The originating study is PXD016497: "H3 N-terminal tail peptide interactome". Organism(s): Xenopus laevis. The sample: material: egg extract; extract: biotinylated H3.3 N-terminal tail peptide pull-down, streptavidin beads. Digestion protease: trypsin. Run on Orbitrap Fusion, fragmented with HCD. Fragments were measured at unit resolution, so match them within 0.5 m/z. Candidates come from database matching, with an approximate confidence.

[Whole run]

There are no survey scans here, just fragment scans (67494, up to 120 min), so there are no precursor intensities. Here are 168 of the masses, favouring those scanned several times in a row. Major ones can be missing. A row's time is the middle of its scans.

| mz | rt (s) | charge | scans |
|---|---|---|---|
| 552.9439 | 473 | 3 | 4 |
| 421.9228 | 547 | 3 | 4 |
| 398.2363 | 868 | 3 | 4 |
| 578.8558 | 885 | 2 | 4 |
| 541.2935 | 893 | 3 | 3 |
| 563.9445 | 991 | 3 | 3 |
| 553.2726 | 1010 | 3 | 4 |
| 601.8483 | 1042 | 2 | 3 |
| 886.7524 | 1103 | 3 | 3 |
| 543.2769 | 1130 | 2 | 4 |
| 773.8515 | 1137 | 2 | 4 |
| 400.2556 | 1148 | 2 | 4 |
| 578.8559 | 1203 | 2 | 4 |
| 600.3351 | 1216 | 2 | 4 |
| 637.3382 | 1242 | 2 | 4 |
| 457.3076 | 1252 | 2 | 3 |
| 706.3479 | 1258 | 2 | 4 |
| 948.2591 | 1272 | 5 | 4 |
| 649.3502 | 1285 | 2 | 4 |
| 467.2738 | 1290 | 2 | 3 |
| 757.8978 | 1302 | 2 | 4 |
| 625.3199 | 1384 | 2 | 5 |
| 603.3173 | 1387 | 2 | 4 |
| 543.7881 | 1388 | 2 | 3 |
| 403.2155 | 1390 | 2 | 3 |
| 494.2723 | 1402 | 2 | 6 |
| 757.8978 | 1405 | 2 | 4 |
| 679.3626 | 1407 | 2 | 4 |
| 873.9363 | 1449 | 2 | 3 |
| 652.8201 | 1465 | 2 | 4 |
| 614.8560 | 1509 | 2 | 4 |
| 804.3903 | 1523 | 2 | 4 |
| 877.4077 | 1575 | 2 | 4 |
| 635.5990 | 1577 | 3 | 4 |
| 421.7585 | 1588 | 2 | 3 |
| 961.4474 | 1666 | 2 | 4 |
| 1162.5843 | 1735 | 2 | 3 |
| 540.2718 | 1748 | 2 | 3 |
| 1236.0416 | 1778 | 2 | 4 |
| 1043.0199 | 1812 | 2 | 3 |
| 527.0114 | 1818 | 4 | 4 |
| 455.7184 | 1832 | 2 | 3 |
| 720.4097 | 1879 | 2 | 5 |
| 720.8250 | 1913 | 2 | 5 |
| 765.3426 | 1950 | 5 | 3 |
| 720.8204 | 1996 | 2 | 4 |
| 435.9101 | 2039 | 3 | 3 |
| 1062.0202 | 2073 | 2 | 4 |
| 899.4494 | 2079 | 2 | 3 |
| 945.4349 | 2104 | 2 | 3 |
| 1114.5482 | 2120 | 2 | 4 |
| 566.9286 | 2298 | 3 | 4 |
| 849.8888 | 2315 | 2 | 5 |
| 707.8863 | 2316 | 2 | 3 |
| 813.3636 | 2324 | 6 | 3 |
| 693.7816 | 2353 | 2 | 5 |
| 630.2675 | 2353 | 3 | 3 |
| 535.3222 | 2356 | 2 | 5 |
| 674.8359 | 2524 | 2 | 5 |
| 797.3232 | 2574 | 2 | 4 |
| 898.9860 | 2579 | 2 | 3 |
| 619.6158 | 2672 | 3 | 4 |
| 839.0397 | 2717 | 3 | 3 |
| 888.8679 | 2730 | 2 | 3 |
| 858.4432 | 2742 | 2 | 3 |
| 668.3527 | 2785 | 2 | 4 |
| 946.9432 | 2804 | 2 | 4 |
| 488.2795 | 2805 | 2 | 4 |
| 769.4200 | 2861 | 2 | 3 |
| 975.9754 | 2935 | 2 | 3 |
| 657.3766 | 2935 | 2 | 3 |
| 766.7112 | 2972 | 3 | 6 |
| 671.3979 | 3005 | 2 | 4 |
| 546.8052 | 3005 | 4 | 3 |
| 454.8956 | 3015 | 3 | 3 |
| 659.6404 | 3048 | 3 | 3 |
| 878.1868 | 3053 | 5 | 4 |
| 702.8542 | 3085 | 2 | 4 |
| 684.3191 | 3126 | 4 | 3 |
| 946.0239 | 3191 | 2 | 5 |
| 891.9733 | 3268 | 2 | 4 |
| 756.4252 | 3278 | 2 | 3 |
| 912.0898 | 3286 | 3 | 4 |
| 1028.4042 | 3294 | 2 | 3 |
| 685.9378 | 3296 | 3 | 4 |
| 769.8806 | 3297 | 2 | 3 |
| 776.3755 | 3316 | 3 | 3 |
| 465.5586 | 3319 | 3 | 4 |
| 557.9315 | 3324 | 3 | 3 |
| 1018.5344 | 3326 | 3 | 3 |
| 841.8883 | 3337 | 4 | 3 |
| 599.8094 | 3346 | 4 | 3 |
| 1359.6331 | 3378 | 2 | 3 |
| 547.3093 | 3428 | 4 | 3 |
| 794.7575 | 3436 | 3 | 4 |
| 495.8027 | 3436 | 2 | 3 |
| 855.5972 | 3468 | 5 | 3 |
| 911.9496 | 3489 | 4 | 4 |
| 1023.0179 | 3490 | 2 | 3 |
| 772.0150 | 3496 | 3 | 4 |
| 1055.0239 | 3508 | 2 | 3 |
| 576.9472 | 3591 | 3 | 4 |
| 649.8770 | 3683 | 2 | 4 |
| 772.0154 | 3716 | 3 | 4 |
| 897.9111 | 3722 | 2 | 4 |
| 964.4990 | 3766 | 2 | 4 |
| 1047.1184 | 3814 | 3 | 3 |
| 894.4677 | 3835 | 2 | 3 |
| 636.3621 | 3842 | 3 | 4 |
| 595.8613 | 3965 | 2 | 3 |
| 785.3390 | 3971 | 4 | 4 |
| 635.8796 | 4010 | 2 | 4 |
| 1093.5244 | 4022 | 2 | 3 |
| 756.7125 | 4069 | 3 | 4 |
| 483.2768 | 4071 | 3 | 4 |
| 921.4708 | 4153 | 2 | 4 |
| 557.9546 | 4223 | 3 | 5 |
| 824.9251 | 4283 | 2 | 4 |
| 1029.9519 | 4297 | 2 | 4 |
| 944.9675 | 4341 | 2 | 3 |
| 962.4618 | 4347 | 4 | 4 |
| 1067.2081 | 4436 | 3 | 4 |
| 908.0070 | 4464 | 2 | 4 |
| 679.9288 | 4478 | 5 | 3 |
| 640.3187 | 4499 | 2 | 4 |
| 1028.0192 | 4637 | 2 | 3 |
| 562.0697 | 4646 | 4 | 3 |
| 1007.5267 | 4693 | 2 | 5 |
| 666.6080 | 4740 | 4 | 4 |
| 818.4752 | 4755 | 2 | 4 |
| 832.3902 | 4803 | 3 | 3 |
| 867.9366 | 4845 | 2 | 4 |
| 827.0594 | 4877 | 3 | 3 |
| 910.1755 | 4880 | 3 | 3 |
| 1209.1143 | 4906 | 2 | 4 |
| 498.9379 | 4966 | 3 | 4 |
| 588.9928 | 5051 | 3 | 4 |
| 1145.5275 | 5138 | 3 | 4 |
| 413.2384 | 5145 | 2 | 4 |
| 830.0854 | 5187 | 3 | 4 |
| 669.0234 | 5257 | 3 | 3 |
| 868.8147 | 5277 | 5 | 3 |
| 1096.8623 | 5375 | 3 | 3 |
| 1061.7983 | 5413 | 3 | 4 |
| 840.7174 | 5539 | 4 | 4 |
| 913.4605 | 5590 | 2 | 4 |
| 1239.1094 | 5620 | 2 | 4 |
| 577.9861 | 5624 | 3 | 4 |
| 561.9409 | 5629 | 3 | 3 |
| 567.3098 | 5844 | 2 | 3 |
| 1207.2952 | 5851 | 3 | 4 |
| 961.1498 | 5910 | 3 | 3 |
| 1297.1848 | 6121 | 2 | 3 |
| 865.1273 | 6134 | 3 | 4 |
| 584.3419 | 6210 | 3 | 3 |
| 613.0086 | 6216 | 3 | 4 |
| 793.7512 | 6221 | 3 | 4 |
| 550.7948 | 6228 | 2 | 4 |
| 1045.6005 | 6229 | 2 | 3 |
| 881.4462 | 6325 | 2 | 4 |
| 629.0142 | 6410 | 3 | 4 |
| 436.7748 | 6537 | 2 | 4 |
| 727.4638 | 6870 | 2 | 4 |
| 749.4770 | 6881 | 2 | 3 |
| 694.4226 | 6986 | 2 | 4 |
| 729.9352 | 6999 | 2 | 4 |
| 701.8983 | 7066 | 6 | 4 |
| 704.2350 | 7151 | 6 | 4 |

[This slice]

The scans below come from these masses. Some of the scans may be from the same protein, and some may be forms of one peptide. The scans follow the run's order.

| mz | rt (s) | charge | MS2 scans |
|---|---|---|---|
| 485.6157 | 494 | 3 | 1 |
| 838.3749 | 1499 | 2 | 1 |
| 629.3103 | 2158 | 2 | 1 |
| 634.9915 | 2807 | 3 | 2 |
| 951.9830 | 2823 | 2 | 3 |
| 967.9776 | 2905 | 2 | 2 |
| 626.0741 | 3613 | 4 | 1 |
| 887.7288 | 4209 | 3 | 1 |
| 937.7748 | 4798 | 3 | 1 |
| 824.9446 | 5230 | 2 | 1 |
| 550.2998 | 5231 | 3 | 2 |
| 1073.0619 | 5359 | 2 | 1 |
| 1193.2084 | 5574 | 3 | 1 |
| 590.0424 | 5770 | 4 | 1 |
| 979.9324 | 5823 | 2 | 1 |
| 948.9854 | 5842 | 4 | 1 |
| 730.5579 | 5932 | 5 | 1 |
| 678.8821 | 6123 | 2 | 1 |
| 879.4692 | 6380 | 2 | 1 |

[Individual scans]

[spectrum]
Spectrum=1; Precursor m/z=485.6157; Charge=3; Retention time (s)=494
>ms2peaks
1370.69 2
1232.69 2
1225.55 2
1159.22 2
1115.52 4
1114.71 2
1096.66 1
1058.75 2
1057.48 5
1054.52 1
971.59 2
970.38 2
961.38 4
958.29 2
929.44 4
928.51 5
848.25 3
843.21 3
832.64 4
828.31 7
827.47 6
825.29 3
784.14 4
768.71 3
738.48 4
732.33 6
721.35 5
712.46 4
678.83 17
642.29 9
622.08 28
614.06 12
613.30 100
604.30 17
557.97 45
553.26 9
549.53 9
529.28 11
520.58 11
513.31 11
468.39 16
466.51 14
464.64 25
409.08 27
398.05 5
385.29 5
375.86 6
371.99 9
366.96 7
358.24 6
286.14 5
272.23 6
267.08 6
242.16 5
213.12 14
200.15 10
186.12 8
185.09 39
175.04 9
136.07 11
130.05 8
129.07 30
Identified fragments: 175.04 = y_1 | 185.09 = a_2 | 213.12 = b_2 | 272.23 = y_2 | 385.29 = y_3 | 409.08 = y_11-H2O³⁺ | 464.64 = y_8²⁺ | 513.31 = y_4 | 520.58 = y_9-H2O²⁺ or y_9-NH3²⁺ | 529.28 = y_9²⁺ | 557.97 = y_10²⁺ | 613.30 = y_11-NH3²⁺ or y_11-H2O²⁺ | 622.08 = y_11²⁺ | 642.29 = y_5 | 678.83 = y_12²⁺ | 827.47 = y_7 | 928.51 = y_8 | 929.44 = y_8 isotope | 1057.48 = y_9 | 1114.71 = y_10
Match: VLQGETGKEKLPR
Reliability: 99%
Source protein: a variant or close relative of Small ribosomal subunit protein uS17 (rps11, P41115)

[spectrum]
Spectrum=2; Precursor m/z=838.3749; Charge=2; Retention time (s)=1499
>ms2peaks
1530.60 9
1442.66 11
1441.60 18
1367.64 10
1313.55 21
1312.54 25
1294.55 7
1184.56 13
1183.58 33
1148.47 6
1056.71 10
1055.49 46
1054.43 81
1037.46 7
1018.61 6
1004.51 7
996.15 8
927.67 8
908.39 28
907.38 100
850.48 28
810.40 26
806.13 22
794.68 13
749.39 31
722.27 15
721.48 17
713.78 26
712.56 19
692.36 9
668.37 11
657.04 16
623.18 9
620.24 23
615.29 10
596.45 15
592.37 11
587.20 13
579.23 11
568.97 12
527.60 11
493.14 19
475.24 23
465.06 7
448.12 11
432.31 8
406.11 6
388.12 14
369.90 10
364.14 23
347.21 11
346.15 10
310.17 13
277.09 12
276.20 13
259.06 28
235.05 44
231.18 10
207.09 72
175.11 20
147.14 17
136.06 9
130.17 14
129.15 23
Identified fragments: 175.11 = y_1 | 207.09 = a_2 | 235.05 = b_2 | 346.15 = b_3-H2O | 364.14 = b_3 | 432.31 = y_3 | 465.06 = a_4 | 475.24 = b_4-H2O | 493.14 = b_4 | 592.37 = y_10²⁺ | 620.24 = y_5 | 657.04 = y_11²⁺ | 721.48 = y_12²⁺ | 749.39 = y_6 | 850.48 = y_7 | 907.38 = y_8 | 908.39 = y_8 isotope | 1037.46 = y_9-NH3 | 1054.43 = y_9 | 1055.49 = y_9 isotope | 1183.58 = y_10 | 1184.56 = y_10 isotope | 1294.55 = y_11-H2O | 1312.54 = y_11 | 1313.55 = y_11 isotope | 1441.60 = y_12 | 1442.66 = y_12 isotope
Match: SFEEEFGTESTKER
Reliability: 99%
Source protein: Crooked neck-like protein 1 (crnkl1.S, A0A1L8G1S0)

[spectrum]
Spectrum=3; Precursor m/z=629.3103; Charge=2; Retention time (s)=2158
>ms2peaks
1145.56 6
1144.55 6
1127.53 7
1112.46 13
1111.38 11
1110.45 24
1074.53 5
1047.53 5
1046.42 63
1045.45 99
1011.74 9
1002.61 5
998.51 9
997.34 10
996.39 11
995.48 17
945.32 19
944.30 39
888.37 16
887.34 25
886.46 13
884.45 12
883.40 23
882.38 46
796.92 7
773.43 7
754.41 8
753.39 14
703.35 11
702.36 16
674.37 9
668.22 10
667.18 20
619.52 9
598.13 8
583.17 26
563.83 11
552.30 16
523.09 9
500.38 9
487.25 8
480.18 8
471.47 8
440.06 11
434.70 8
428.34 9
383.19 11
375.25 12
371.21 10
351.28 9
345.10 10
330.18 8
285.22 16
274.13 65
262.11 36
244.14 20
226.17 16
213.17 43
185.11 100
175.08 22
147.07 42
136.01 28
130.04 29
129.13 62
Identified fragments: 136.01 = immonium Y | 175.08 = y_1 | 185.11 = a_2 | 213.17 = b_2 | 274.13 = y_2 | 371.21 = b_4 | 428.34 = b_5 | 552.30 = y_4 | 667.18 = y_5 | 668.22 = y_5 isotope | 887.34 = y_7 | 888.37 = y_7 isotope | 944.30 = y_8 | 945.32 = y_8 isotope | 1045.45 = y_9 | 1046.42 = y_9 isotope | 1127.53 = y_10-NH3 | 1144.55 = y_10
Match: LVTGGYDYDVR
Reliability: 99%
Source protein: WD repeat-containing protein 70 (wdr70, Q6GPP0)

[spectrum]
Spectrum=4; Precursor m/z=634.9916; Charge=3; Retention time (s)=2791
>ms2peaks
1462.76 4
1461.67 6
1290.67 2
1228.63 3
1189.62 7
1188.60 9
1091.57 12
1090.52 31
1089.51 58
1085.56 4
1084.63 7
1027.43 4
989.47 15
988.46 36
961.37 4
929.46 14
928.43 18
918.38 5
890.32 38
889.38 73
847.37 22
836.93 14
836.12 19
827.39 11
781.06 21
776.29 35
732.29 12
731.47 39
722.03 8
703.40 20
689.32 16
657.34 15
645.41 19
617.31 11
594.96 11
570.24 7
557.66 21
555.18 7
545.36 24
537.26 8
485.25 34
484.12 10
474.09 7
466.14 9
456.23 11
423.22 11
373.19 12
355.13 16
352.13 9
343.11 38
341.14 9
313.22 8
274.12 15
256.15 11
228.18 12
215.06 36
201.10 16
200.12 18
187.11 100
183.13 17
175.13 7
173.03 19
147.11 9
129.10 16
Identified fragments: 129.10 = y_1-H2O | 147.11 = y_1 | 187.11 = a_2 | 215.06 = b_2 | 343.11 = b_3 | 352.13 = y_6²⁺ | 545.36 = y_10²⁺ | 594.96 = y_11²⁺ | 645.41 = y_12²⁺ | 703.40 = y_6 | 731.47 = y_14²⁺ | 781.06 = y_15²⁺ | 889.38 = y_8 | 890.32 = y_8 isotope | 988.46 = y_9 | 989.47 = y_9 isotope | 1089.51 = y_10 | 1090.52 = y_10 isotope | 1188.60 = y_11 | 1189.62 = y_11 isotope | 1461.67 = y_14 | 1462.76 = y_14 isotope
Match: DVQVGDTVTVGECRPLSK
Reliability: 99%
Source protein: Small ribosomal subunit protein uS17 (rps11, P41115)

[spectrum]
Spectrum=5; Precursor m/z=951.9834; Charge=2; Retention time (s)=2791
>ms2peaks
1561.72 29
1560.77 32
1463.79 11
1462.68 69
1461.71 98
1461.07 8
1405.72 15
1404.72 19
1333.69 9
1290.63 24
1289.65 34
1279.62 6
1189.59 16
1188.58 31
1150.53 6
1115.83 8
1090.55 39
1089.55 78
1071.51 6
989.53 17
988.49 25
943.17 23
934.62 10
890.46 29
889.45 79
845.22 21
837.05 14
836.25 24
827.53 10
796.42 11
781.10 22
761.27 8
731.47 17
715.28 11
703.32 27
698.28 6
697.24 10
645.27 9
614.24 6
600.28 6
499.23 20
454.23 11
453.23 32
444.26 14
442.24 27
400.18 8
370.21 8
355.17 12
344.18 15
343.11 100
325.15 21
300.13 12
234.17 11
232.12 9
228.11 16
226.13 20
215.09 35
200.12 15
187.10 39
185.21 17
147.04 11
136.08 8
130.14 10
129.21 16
The same neutral mass as scan 4, in a different charge state and at about the same time. The peaks in common include scan 4's y_8, y_9, y_10, y_11, y_12²⁺, y_14, y_14²⁺ and y_15²⁺.
Identified fragments: 147.04 = y_1 | 187.10 = a_2 | 215.09 = b_2 | 234.17 = y_2 | 325.15 = b_3-H2O | 343.11 = b_3 | 442.24 = b_4 | 444.26 = y_4 | 499.23 = b_5 | 600.28 = y_5 | 614.24 = b_6 | 645.27 = y_12²⁺ | 697.24 = b_7-H2O | 703.32 = y_6 | 715.28 = b_7 | 731.47 = y_14²⁺ | 781.10 = y_15²⁺ | 796.42 = b_8-H2O | 845.22 = y_16²⁺ | 889.45 = y_8 | 890.46 = y_8 isotope | 943.17 = precursor-H2O²⁺ | 988.49 = y_9 | 989.53 = y_9 isotope | 1089.55 = y_10 | 1090.55 = y_10 isotope | 1188.58 = y_11 | 1189.59 = y_11 isotope | 1289.65 = y_12 | 1290.63 = y_12 isotope | 1404.72 = y_13 | 1405.72 = y_13 isotope | 1461.71 = y_14 | 1462.68 = y_14 isotope | 1560.77 = y_15 | 1561.72 = y_15 isotope
Match: DVQVGDTVTVGECRPLSK
Reliability: 99%
Source protein: Small ribosomal subunit protein uS17 (rps11, P41115)

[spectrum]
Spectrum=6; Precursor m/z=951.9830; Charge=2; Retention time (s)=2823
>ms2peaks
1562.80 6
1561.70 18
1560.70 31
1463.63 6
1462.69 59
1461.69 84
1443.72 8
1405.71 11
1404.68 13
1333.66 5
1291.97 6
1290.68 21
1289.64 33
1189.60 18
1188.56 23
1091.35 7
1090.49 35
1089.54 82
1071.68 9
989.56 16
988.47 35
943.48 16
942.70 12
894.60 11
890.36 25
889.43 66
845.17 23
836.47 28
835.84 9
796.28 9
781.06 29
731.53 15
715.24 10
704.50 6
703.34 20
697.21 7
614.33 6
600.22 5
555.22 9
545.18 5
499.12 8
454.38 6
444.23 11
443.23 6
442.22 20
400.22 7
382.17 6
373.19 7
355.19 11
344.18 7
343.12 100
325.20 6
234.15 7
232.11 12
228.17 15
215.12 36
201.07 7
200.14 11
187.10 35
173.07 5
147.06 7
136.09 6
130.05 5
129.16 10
The same precursor as scan 5. Recurring here: that scan's y_11, y_12, y_13, y_14, y_14²⁺, y_15, y_15²⁺ and y_16²⁺.
Identified fragments: 129.16 = y_1-H2O | 147.06 = y_1 | 187.10 = a_2 | 215.12 = b_2 | 234.15 = y_2 | 325.20 = b_3-H2O | 343.12 = b_3 | 442.22 = b_4 | 443.23 = b_4 isotope | 444.23 = y_4 | 499.12 = b_5 | 545.18 = y_10²⁺ | 600.22 = y_5 | 614.33 = b_6 | 697.21 = b_7-H2O | 703.34 = y_6 | 704.50 = y_6 isotope | 715.24 = b_7 | 731.53 = y_14²⁺ | 781.06 = y_15²⁺ | 796.28 = b_8-H2O | 835.84 = b_16²⁺ or y_16-H2O²⁺ | 845.17 = y_16²⁺ | 889.43 = y_8 | 890.36 = y_8 isotope | 894.60 = y_17²⁺ | 942.70 = precursor-H2O²⁺ | 988.47 = y_9 | 989.56 = y_9 isotope | 1089.54 = y_10 | 1090.49 = y_10 isotope | 1188.56 = y_11 | 1189.60 = y_11 isotope | 1289.64 = y_12 | 1290.68 = y_12 isotope | 1404.68 = y_13 | 1405.71 = y_13 isotope | 1443.72 = y_14-H2O | 1461.69 = y_14 | 1462.69 = y_14 isotope | 1560.70 = y_15 | 1561.70 = y_15 isotope
Match: DVQVGDTVTVGECRPLSK
Reliability: 99%
Source protein: Small ribosomal subunit protein uS17 (rps11, P41115)

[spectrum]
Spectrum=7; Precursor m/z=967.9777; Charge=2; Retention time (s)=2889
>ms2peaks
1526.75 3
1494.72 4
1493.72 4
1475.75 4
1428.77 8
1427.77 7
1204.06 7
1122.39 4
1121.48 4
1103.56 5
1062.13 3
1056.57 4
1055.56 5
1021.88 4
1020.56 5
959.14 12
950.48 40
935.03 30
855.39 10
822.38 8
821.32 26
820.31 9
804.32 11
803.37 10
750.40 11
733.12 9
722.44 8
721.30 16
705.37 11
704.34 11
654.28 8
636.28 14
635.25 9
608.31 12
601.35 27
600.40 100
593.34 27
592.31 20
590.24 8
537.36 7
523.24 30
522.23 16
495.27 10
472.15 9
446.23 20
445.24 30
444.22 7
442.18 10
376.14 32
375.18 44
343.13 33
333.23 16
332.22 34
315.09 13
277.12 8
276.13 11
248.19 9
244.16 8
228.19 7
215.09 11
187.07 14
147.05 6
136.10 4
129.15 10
Identified fragments: 129.15 = y_1-H2O | 147.05 = y_1 | 187.07 = a_2 | 215.09 = b_2 | 315.09 = a_3 | 343.13 = b_3 | 442.18 = b_4 | 444.22 = y_4 | 600.40 = y_5 | 601.35 = y_5 isotope | 959.14 = precursor-H2O²⁺ | 1020.56 = y_9 | 1103.56 = y_10-H2O | 1121.48 = y_10 | 1475.75 = y_14-H2O | 1493.72 = y_14 | 1494.72 = y_14 isotope
Match: DVQVGDTVTVGEC(diox)RPLSK
Reliability: 35%
Source protein: Small ribosomal subunit protein uS17 (rps11, P41115), if the peptide is right

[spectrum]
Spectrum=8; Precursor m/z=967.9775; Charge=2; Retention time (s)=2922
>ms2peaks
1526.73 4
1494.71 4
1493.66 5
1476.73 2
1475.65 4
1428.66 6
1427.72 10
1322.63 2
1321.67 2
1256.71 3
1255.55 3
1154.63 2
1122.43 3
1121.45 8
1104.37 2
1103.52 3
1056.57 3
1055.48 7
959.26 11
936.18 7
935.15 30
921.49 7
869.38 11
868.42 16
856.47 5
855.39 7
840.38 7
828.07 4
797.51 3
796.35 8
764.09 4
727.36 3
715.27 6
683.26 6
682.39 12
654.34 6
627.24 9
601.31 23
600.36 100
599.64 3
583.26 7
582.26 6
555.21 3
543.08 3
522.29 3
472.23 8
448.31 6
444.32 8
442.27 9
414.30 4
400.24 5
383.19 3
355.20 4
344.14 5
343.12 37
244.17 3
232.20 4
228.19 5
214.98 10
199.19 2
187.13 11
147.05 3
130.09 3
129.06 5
Compared with scan 4, this peptide measures about 31.99 Da heavier. Shared peaks include scan 4's b_2, b_3 and y_1. Shifted by that mass: scan 4's y_8 to 921.49, y_10 to 1121.45, y_14 to 1493.66.
Identified fragments: 129.06 = y_1-H2O | 147.05 = y_1 | 187.13 = a_2 | 214.98 = b_2 | 343.12 = b_3 | 414.30 = a_4 | 442.27 = b_4 | 444.32 = y_4 | 582.26 = y_5-H2O | 583.26 = y_5-NH3 | 600.36 = y_5 | 601.31 = y_5 isotope | 715.27 = b_7 | 796.35 = b_8-H2O | 921.49 = y_8 | 959.26 = precursor-H2O²⁺ | 1103.52 = y_10-H2O | 1104.37 = y_10-H2O isotope | 1121.45 = y_10 | 1122.43 = y_10 isotope | 1321.67 = y_12 | 1322.63 = y_12 isotope | 1475.65 = y_14-H2O | 1493.66 = y_14 | 1494.71 = y_14 isotope
Match: DVQVGDTVTVGEC(diox)RPLSK
Reliability: 85%
Source protein: Small ribosomal subunit protein uS17 (rps11, P41115)

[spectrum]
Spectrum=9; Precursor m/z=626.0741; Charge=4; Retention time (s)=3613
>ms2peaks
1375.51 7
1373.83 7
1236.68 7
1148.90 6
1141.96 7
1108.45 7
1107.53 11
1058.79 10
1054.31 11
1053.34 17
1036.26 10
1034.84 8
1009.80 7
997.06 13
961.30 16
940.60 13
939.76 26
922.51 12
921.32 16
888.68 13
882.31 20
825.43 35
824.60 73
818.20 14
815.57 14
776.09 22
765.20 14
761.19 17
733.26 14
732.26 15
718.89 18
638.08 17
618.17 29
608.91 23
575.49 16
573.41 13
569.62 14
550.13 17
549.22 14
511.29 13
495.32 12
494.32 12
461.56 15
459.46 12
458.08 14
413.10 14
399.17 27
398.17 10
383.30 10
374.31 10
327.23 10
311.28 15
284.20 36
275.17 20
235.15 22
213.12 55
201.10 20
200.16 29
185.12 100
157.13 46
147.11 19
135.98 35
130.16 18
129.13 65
Identified fragments: 129.13 = y_1-H2O | 147.11 = y_1 | 185.12 = a_2 | 213.12 = b_2 | 275.17 = y_2 | 284.20 = b_3 | 374.31 = y_3 | 494.32 = b_5-NH3 | 511.29 = b_5 | 550.13 = y_14³⁺ | 618.17 = y_5 or y_10²⁺ | 776.09 = y_13²⁺ | 815.57 = y_14-H2O²⁺ | 824.60 = y_14²⁺ | 882.31 = y_15²⁺ | 939.76 = y_16²⁺ | 1053.34 = y_18²⁺ | 1107.53 = y_9 | 1108.45 = y_9 isotope
Match: VIAINIDDPDAEKFNDIEDVKK
Reliability: 99%
Source protein: inorganic diphosphatase (ppa1.L, A0A8J1MYH1)

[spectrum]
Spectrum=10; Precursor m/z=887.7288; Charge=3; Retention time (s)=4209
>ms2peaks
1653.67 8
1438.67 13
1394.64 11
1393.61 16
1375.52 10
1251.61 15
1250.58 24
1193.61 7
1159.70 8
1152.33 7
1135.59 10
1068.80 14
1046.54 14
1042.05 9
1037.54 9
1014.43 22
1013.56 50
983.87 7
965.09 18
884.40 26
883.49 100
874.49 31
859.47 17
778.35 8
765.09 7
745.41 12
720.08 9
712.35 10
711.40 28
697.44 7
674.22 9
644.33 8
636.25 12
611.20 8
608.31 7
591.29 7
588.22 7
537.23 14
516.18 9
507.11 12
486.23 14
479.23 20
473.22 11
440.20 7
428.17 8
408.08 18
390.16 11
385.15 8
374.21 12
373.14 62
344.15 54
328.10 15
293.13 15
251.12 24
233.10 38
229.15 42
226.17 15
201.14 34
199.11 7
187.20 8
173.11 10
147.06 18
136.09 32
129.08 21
Identified fragments: 129.08 = y_1-H2O | 136.09 = immonium Y | 147.06 = y_1 | 187.20 = y_3²⁺ | 201.14 = a_2 | 229.15 = b_2 | 344.15 = b_3 | 373.14 = y_3 | 374.21 = y_3 isotope | 479.23 = a_4 | 486.23 = y_4 | 507.11 = b_4 | 608.31 = a_5 | 636.25 = b_5 | 697.44 = b_12-H2O²⁺ | 711.40 = y_6 | 712.35 = y_6 isotope | 720.08 = y_13²⁺ | 874.49 = y_7 | 883.49 = y_16²⁺ | 965.09 = y_17²⁺ | 1013.56 = y_18²⁺ | 1046.54 = y_9 | 1159.70 = y_20²⁺ | 1193.61 = y_10 | 1250.58 = y_11 | 1251.61 = y_11 isotope | 1438.67 = y_13
Match: VEDYEPYPDDGMGFGDYPKLPEK
Reliability: 99%
Source protein: NADH dehydrogenase [ubiquinone] 1 beta subcomplex subunit 8, mitochondrial (ndufb8.L, A0A1L8FJY0)

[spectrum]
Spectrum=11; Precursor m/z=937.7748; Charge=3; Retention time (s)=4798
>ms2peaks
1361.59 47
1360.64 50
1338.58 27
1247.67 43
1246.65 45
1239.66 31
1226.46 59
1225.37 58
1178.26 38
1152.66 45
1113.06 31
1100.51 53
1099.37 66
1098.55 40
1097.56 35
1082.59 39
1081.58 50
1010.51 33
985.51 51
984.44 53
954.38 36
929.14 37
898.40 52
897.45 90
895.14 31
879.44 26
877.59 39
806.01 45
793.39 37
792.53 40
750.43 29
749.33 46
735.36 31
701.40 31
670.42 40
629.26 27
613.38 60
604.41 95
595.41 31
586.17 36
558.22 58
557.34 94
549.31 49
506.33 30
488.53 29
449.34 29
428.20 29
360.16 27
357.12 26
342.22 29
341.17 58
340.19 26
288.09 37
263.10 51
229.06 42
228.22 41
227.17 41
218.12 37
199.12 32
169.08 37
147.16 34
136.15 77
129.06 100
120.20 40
Identified fragments: 120.20 = immonium F | 129.06 = y_1-H2O | 136.15 = immonium Y | 147.16 = y_1 | 218.12 = y_2 | 449.34 = y_8²⁺ | 549.31 = b_10²⁺ | 557.34 = y_5 | 586.17 = b_5 | 613.38 = b_11²⁺ | 749.33 = b_6 | 879.44 = y_8-H2O | 897.45 = y_8 | 898.40 = y_8 isotope | 984.44 = y_9 | 1010.51 = b_9 | 1097.56 = b_10 | 1099.37 = y_10 | 1100.51 = y_10 isotope | 1246.65 = y_11 | 1247.67 = y_11 isotope | 1338.58 = b_12 | 1360.64 = y_12 | 1361.59 = y_12 isotope
Match: MGPHYYGFGSQLLNFDSPENPEIAK
Reliability: 99%
Source protein: DNA replication complex GINS protein PSF3 (gins3, Q7ZT01)

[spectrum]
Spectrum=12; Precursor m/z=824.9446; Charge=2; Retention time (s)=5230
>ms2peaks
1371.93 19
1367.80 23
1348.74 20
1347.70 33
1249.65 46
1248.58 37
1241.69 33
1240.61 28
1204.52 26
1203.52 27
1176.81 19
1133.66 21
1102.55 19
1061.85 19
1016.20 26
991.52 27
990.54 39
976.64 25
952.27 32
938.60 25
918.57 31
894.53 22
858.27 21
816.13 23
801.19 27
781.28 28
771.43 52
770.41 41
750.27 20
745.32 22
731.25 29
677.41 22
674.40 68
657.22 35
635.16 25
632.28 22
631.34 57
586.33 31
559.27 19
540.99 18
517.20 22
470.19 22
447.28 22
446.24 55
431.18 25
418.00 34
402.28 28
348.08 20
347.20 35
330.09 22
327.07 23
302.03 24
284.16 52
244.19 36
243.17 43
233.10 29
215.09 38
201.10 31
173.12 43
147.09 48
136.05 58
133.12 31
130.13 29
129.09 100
Identified fragments: 129.09 = y_1-H2O | 147.09 = y_1 | 243.17 = y_2-NH3 | 284.16 = b_3-H2O | 302.03 = b_3 | 330.09 = y_3-NH3 | 347.20 = y_3 | 446.24 = y_4 | 447.28 = y_4 isotope | 674.40 = y_6 | 816.13 = precursor-H2O²⁺ | 1133.66 = y_10 | 1203.52 = b_11 | 1204.52 = b_11 isotope | 1248.58 = y_11 | 1347.70 = y_12 | 1348.74 = y_12 isotope
Match: STIVDCLKDLDVSIK
Reliability: 99%
Source protein: AP-1 complex subunit gamma (ap1g1.S, A0A8J1KIC3)

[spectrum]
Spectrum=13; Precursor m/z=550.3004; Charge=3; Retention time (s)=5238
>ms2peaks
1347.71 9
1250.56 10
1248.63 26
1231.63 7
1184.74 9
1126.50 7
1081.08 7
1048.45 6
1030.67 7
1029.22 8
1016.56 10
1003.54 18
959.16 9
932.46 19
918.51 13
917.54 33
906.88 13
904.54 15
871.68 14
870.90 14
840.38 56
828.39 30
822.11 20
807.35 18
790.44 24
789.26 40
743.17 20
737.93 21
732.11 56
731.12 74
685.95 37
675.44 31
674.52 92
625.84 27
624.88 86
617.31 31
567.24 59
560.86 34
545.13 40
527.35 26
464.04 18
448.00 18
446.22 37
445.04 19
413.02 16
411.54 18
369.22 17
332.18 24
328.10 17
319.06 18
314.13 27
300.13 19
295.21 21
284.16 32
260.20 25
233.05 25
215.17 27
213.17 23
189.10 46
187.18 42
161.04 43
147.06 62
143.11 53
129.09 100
Same neutral mass as scan 12, in a different charge state and at about the same time. Recurring here: that scan's y_1, y_4, y_11 and y_12.
Identified fragments: 129.09 = y_1-H2O | 147.06 = y_1 | 161.04 = a_2 | 189.10 = b_2 | 260.20 = y_2 | 284.16 = b_3-H2O | 446.22 = y_4 | 545.13 = b_10²⁺ | 567.24 = y_10²⁺ | 624.88 = y_11²⁺ | 674.52 = y_12²⁺ or y_6 | 731.12 = y_13²⁺ | 789.26 = y_7 | 790.44 = y_7 isotope | 917.54 = y_8 | 918.51 = y_8 isotope | 1030.67 = y_9 | 1231.63 = y_11-NH3 | 1248.63 = y_11 | 1347.71 = y_12
Match: STIVDCLKDLDVSIK
Reliability: 99%
Source protein: AP-1 complex subunit gamma (ap1g1.S, A0A8J1KIC3)

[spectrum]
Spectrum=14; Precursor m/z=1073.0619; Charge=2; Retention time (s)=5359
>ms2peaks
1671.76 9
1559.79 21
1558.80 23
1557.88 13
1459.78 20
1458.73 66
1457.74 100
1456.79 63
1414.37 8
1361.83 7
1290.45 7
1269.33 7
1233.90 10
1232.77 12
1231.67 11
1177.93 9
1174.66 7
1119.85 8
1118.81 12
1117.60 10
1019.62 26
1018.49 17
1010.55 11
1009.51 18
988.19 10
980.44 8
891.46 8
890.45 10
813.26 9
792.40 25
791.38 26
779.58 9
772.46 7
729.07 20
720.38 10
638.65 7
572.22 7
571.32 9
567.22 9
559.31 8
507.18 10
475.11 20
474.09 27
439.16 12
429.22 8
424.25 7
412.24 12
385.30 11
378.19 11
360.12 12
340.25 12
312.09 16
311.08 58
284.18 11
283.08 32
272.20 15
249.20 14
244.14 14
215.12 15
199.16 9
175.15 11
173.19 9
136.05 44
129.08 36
Identified fragments: no assignments
Match: no peptide assigned

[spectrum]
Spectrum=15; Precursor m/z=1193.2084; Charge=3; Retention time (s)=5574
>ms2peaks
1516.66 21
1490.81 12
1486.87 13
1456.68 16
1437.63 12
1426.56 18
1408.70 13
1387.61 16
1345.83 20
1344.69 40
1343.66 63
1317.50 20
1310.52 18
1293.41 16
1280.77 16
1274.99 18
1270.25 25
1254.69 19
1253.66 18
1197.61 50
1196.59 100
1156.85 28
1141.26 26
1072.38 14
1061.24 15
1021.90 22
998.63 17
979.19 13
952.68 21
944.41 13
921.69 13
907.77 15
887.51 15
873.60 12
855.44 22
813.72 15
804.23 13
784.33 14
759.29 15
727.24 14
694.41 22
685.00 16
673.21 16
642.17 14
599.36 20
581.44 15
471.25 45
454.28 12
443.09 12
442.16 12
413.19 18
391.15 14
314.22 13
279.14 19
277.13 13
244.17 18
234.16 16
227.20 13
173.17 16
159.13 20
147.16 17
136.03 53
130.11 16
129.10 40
Identified fragments: 129.10 = y_1-H2O | 136.03 = immonium Y | 147.16 = y_1 | 159.13 = immonium W | 454.28 = y_4-NH3 | 471.25 = y_4 | 599.36 = y_5 | 694.41 = b_13²⁺ | 759.29 = b_14²⁺ | 784.33 = y_7 | 855.44 = y_8 | 944.41 = b_9 | 1061.24 = b_18²⁺ | 1072.38 = b_11 | 1196.59 = y_11 | 1197.61 = y_11 isotope | 1317.50 = y_22²⁺ | 1343.66 = y_12 | 1344.69 = y_12 isotope | 1387.61 = b_13 | 1437.63 = y_25-H2O²⁺ | 1456.68 = y_13 | 1516.66 = b_14
Match: KLQAEDGSDAGWEEYYDYIFPEDAANQPNLK isolated at M+1
Reliability: 99%
Source protein: Crooked neck-like protein 1 (crnkl1.S, A0A1L8G1S0)

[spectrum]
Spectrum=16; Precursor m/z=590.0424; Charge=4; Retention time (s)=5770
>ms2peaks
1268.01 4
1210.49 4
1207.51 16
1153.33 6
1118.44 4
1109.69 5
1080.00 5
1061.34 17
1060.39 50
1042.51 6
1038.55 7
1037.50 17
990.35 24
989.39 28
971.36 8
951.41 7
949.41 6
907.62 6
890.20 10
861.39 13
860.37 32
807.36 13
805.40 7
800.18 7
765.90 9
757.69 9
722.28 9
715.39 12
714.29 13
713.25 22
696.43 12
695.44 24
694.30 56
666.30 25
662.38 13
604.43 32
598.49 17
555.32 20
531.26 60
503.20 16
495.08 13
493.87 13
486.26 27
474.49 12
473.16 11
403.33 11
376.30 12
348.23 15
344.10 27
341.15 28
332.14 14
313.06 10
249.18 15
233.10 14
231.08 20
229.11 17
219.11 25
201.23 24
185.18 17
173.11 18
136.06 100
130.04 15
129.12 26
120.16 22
Identified fragments: 120.16 = immonium F | 129.12 = y_1-H2O | 136.06 = immonium Y | 231.08 = b_4²⁺ | 313.06 = b_3 | 341.15 = y_3 | 403.33 = y_10³⁺ | 531.26 = b_5 | 555.32 = y_14³⁺ | 604.43 = y_10²⁺ | 694.30 = b_6 | 695.44 = b_6 isotope | 713.25 = y_6 | 714.29 = y_6 isotope | 807.36 = b_7 | 860.37 = y_7 | 861.39 = y_7 isotope | 949.41 = y_16²⁺ | 971.36 = y_8-H2O | 989.39 = y_8 | 1037.50 = b_9 | 1038.55 = b_9 isotope | 1042.51 = y_9-H2O | 1060.39 = y_9 | 1061.34 = y_9 isotope | 1207.51 = y_10
Match: KLAFAYLDDLFAEFDEQHGK
Reliability: 99%
Source protein: Sec22l1b protein (sec22l1b, Q7ZWI9)

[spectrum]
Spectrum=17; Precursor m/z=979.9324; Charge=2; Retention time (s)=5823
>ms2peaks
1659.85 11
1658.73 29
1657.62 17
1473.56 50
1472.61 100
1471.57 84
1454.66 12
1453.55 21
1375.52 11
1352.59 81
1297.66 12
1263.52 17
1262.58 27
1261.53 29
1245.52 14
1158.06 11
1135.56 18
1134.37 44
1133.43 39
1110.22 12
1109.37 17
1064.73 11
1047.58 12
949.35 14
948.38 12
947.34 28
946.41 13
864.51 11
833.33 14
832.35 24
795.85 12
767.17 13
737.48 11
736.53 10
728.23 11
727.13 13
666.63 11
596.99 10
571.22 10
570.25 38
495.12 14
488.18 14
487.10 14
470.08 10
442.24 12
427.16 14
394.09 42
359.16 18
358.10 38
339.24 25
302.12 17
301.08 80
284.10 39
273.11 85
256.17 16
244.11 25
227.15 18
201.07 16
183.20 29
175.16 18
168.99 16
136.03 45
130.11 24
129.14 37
Identified fragments: 136.03 = immonium Y | 175.16 = y_1 | 273.11 = a_2 | 284.10 = b_2-NH3 | 301.08 = b_2 | 358.10 = b_3 | 470.08 = b_4-NH3 | 487.10 = b_4 | 570.25 = y_4 | 571.22 = y_4 isotope | 736.53 = y_11²⁺ | 832.35 = y_6 | 833.33 = y_6 isotope | 947.34 = y_7 | 948.38 = y_7 isotope | 1109.37 = b_9-NH3 | 1110.22 = b_9-NH3 isotope | 1133.43 = y_8 | 1245.52 = a_10 | 1261.53 = y_9 | 1262.58 = y_9 isotope | 1453.55 = y_11-H2O | 1454.66 = y_11-H2O isotope | 1471.57 = y_11 | 1657.62 = y_13
Match: NWGEPIQWDFDMYTR isolated at M+1
Reliability: 99%
Source protein: NADH dehydrogenase [ubiquinone] 1 beta subcomplex subunit 8, mitochondrial (ndufb8.L, A0A1L8FJY0)

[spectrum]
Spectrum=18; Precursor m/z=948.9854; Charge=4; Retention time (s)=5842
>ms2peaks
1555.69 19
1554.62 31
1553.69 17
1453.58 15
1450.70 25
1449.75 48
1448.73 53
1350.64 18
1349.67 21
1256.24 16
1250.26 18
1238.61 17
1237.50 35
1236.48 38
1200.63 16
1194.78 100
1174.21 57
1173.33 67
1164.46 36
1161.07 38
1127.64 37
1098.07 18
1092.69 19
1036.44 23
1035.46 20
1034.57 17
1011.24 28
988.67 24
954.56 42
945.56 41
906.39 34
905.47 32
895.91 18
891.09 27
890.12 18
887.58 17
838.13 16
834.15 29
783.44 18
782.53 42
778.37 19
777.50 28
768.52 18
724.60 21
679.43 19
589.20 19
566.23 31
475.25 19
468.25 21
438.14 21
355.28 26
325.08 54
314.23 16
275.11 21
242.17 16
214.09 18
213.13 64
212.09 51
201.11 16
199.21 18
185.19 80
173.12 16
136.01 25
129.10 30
Identified fragments: 129.10 = y_1-H2O | 136.01 = immonium Y | 185.19 = a_2 | 213.13 = b_2 | 275.11 = y_2 | 314.23 = b_3 | 468.25 = b_5-H2O | 475.25 = y_4 | 777.50 = y_13²⁺ | 782.53 = y_20³⁺ | 834.15 = y_14²⁺ | 954.56 = y_16²⁺ | 1011.24 = y_17²⁺ | 1035.46 = y_8 | 1164.46 = y_9 | 1173.33 = y_20²⁺ | 1349.67 = b_13 | 1350.64 = b_13 isotope | 1448.73 = b_14 | 1449.75 = b_14 isotope | 1553.69 = y_13
Match: VLTTAGSYVRDDAVPNLIQLITNSSEMHEYTVQK
Reliability: 90%
Source protein: AP-1 complex subunit gamma (ap1g1.S, A0A8J1KIC3)

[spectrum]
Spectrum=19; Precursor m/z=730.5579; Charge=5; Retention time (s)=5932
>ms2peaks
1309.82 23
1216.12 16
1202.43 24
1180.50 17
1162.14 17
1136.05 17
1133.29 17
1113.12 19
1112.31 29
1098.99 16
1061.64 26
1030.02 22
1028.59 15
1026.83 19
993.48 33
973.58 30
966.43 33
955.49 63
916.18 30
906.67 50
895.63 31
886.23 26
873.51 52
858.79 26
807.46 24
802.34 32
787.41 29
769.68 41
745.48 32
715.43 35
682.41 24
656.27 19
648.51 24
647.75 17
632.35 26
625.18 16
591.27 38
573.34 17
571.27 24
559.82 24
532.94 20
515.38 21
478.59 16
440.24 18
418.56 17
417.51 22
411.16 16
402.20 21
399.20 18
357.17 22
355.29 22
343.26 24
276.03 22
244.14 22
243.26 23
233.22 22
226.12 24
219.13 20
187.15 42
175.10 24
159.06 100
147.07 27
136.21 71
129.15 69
Identified fragments: no assignments
Match: no peptide assigned

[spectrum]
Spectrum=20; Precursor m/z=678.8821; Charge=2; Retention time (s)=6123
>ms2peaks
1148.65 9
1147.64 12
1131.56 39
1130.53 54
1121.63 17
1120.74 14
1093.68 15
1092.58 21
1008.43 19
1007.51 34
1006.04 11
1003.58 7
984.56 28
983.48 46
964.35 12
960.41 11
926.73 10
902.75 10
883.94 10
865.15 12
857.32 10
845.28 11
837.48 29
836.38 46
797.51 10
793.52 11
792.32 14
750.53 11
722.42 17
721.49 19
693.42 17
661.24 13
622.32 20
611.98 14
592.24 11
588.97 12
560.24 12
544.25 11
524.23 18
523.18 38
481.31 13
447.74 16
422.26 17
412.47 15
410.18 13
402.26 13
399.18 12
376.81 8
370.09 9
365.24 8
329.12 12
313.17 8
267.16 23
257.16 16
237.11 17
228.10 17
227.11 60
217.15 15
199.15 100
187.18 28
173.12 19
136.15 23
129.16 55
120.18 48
Identified fragments: 120.18 = immonium F | 129.16 = y_1-H2O | 199.15 = a_2 | 227.11 = b_2 | 257.16 = y_2-H2O | 422.26 = y_3 | 523.18 = y_4 | 524.23 = y_4 isotope | 622.32 = y_5 | 721.49 = y_6 | 836.38 = y_7 | 837.48 = y_7 isotope | 983.48 = y_8 | 984.56 = y_8 isotope | 1130.53 = y_9 | 1131.56 = y_9 isotope
Match: LLFFDVVTFQK
Reliability: 99%
Source protein: WD repeat-containing protein 70 (wdr70, Q6GPP0)

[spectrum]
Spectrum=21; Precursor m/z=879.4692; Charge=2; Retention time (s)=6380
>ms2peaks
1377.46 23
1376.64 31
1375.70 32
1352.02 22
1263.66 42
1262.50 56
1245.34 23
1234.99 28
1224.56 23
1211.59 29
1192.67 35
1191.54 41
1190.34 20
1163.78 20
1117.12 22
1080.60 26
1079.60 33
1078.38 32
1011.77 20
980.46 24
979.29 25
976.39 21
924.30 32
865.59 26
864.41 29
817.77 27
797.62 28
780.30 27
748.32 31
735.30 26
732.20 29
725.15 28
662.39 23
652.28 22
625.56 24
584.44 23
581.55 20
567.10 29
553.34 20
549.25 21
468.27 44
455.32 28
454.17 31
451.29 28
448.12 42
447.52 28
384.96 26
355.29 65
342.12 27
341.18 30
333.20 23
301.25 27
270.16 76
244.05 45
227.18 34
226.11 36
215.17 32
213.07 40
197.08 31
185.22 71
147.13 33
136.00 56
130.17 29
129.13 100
Identified fragments: 129.13 = y_1-H2O | 147.13 = y_1 | 185.22 = a_2 | 213.07 = b_2 | 270.16 = b_3 | 333.20 = y_2 | 448.12 = y_3 | 468.27 = a_5 | 549.25 = y_4 | 662.39 = b_7-H2O | 735.30 = y_6 | 864.41 = y_7 | 979.29 = y_8 | 1078.38 = y_9 | 1080.60 = b_11 | 1191.54 = y_10 | 1192.67 = y_10 isotope | 1262.50 = y_11 | 1263.66 = y_11 isotope | 1375.70 = y_12 | 1376.64 = y_12 isotope
Match: VLGILALVDEGETDWK
Reliability: 99%
Source protein: inorganic diphosphatase (ppa1.L, A0A8J1MYH1)

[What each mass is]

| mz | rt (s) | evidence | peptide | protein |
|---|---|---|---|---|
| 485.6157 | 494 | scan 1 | VLQGETGKEKLPR | a variant or close relative of rps11 |
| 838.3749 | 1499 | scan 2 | SFEEEFGTESTKER | crnkl1.S |
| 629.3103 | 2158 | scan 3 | LVTGGYDYDVR | wdr70 |
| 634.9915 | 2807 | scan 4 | DVQVGDTVTVGECRPLSK | rps11 |
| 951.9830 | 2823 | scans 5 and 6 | DVQVGDTVTVGECRPLSK | rps11 |
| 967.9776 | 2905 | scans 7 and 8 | DVQVGDTVTVGEC(diox)RPLSK | rps11 |
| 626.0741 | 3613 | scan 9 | VIAINIDDPDAEKFNDIEDVKK | ppa1.L |
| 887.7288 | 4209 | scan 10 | VEDYEPYPDDGMGFGDYPKLPEK | ndufb8.L |
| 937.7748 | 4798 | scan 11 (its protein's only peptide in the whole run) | MGPHYYGFGSQLLNFDSPENPEIAK | gins3 (rests on one peptide) |
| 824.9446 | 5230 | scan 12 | STIVDCLKDLDVSIK | ap1g1.S |
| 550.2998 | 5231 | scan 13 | STIVDCLKDLDVSIK | ap1g1.S |
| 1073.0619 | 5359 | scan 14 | no label | - |
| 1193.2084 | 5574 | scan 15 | KLQAEDGSDAGWEEYYDYIFPEDAANQPNLK isolated at M+1 | crnkl1.S |
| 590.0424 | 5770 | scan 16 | KLAFAYLDDLFAEFDEQHGK | sec22l1b |
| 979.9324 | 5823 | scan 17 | NWGEPIQWDFDMYTR isolated at M+1 | ndufb8.L |
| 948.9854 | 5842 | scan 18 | VLTTAGSYVRDDAVPNLIQLITNSSEMHEYTVQK | ap1g1.S |
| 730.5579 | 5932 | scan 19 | no label | - |
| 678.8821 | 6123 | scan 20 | LLFFDVVTFQK | wdr70 |
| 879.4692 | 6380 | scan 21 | VLGILALVDEGETDWK | ppa1.L |

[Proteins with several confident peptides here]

- Scans 1, 4, 5, 6 and 8: 2 peptides of Small ribosomal subunit protein uS17 (rps11, P41115) or of its close relatives. Scan 7 may belong here too.
- Scans 2 and 15: 2 peptides of Crooked neck-like protein 1 (crnkl1.S, A0A1L8G1S0). These scans cover residues 598-611 and 625-655 of its 687 residues.
- Scans 3 and 20: 2 peptides of WD repeat-containing protein 70 (wdr70, Q6GPP0). These scans cover residues 165-175 and 421-431 of its 622 residues.
- Scans 9 and 21: 2 peptides of inorganic diphosphatase (ppa1.L, A0A8J1MYH1). These scans cover residues 193-230 of its 340 residues.
- Scans 10 and 17: 2 peptides of NADH dehydrogenase [ubiquinone] 1 beta subcomplex subunit 8, mitochondrial (ndufb8.L, A0A1L8FJY0). These scans cover residues 71-93 and 112-126 of its 199 residues.
- Scans 12, 13 and 18: 2 peptides of AP-1 complex subunit gamma (ap1g1.S, A0A8J1KIC3). These scans cover residues 357-371 and 434-467 of its 824 residues.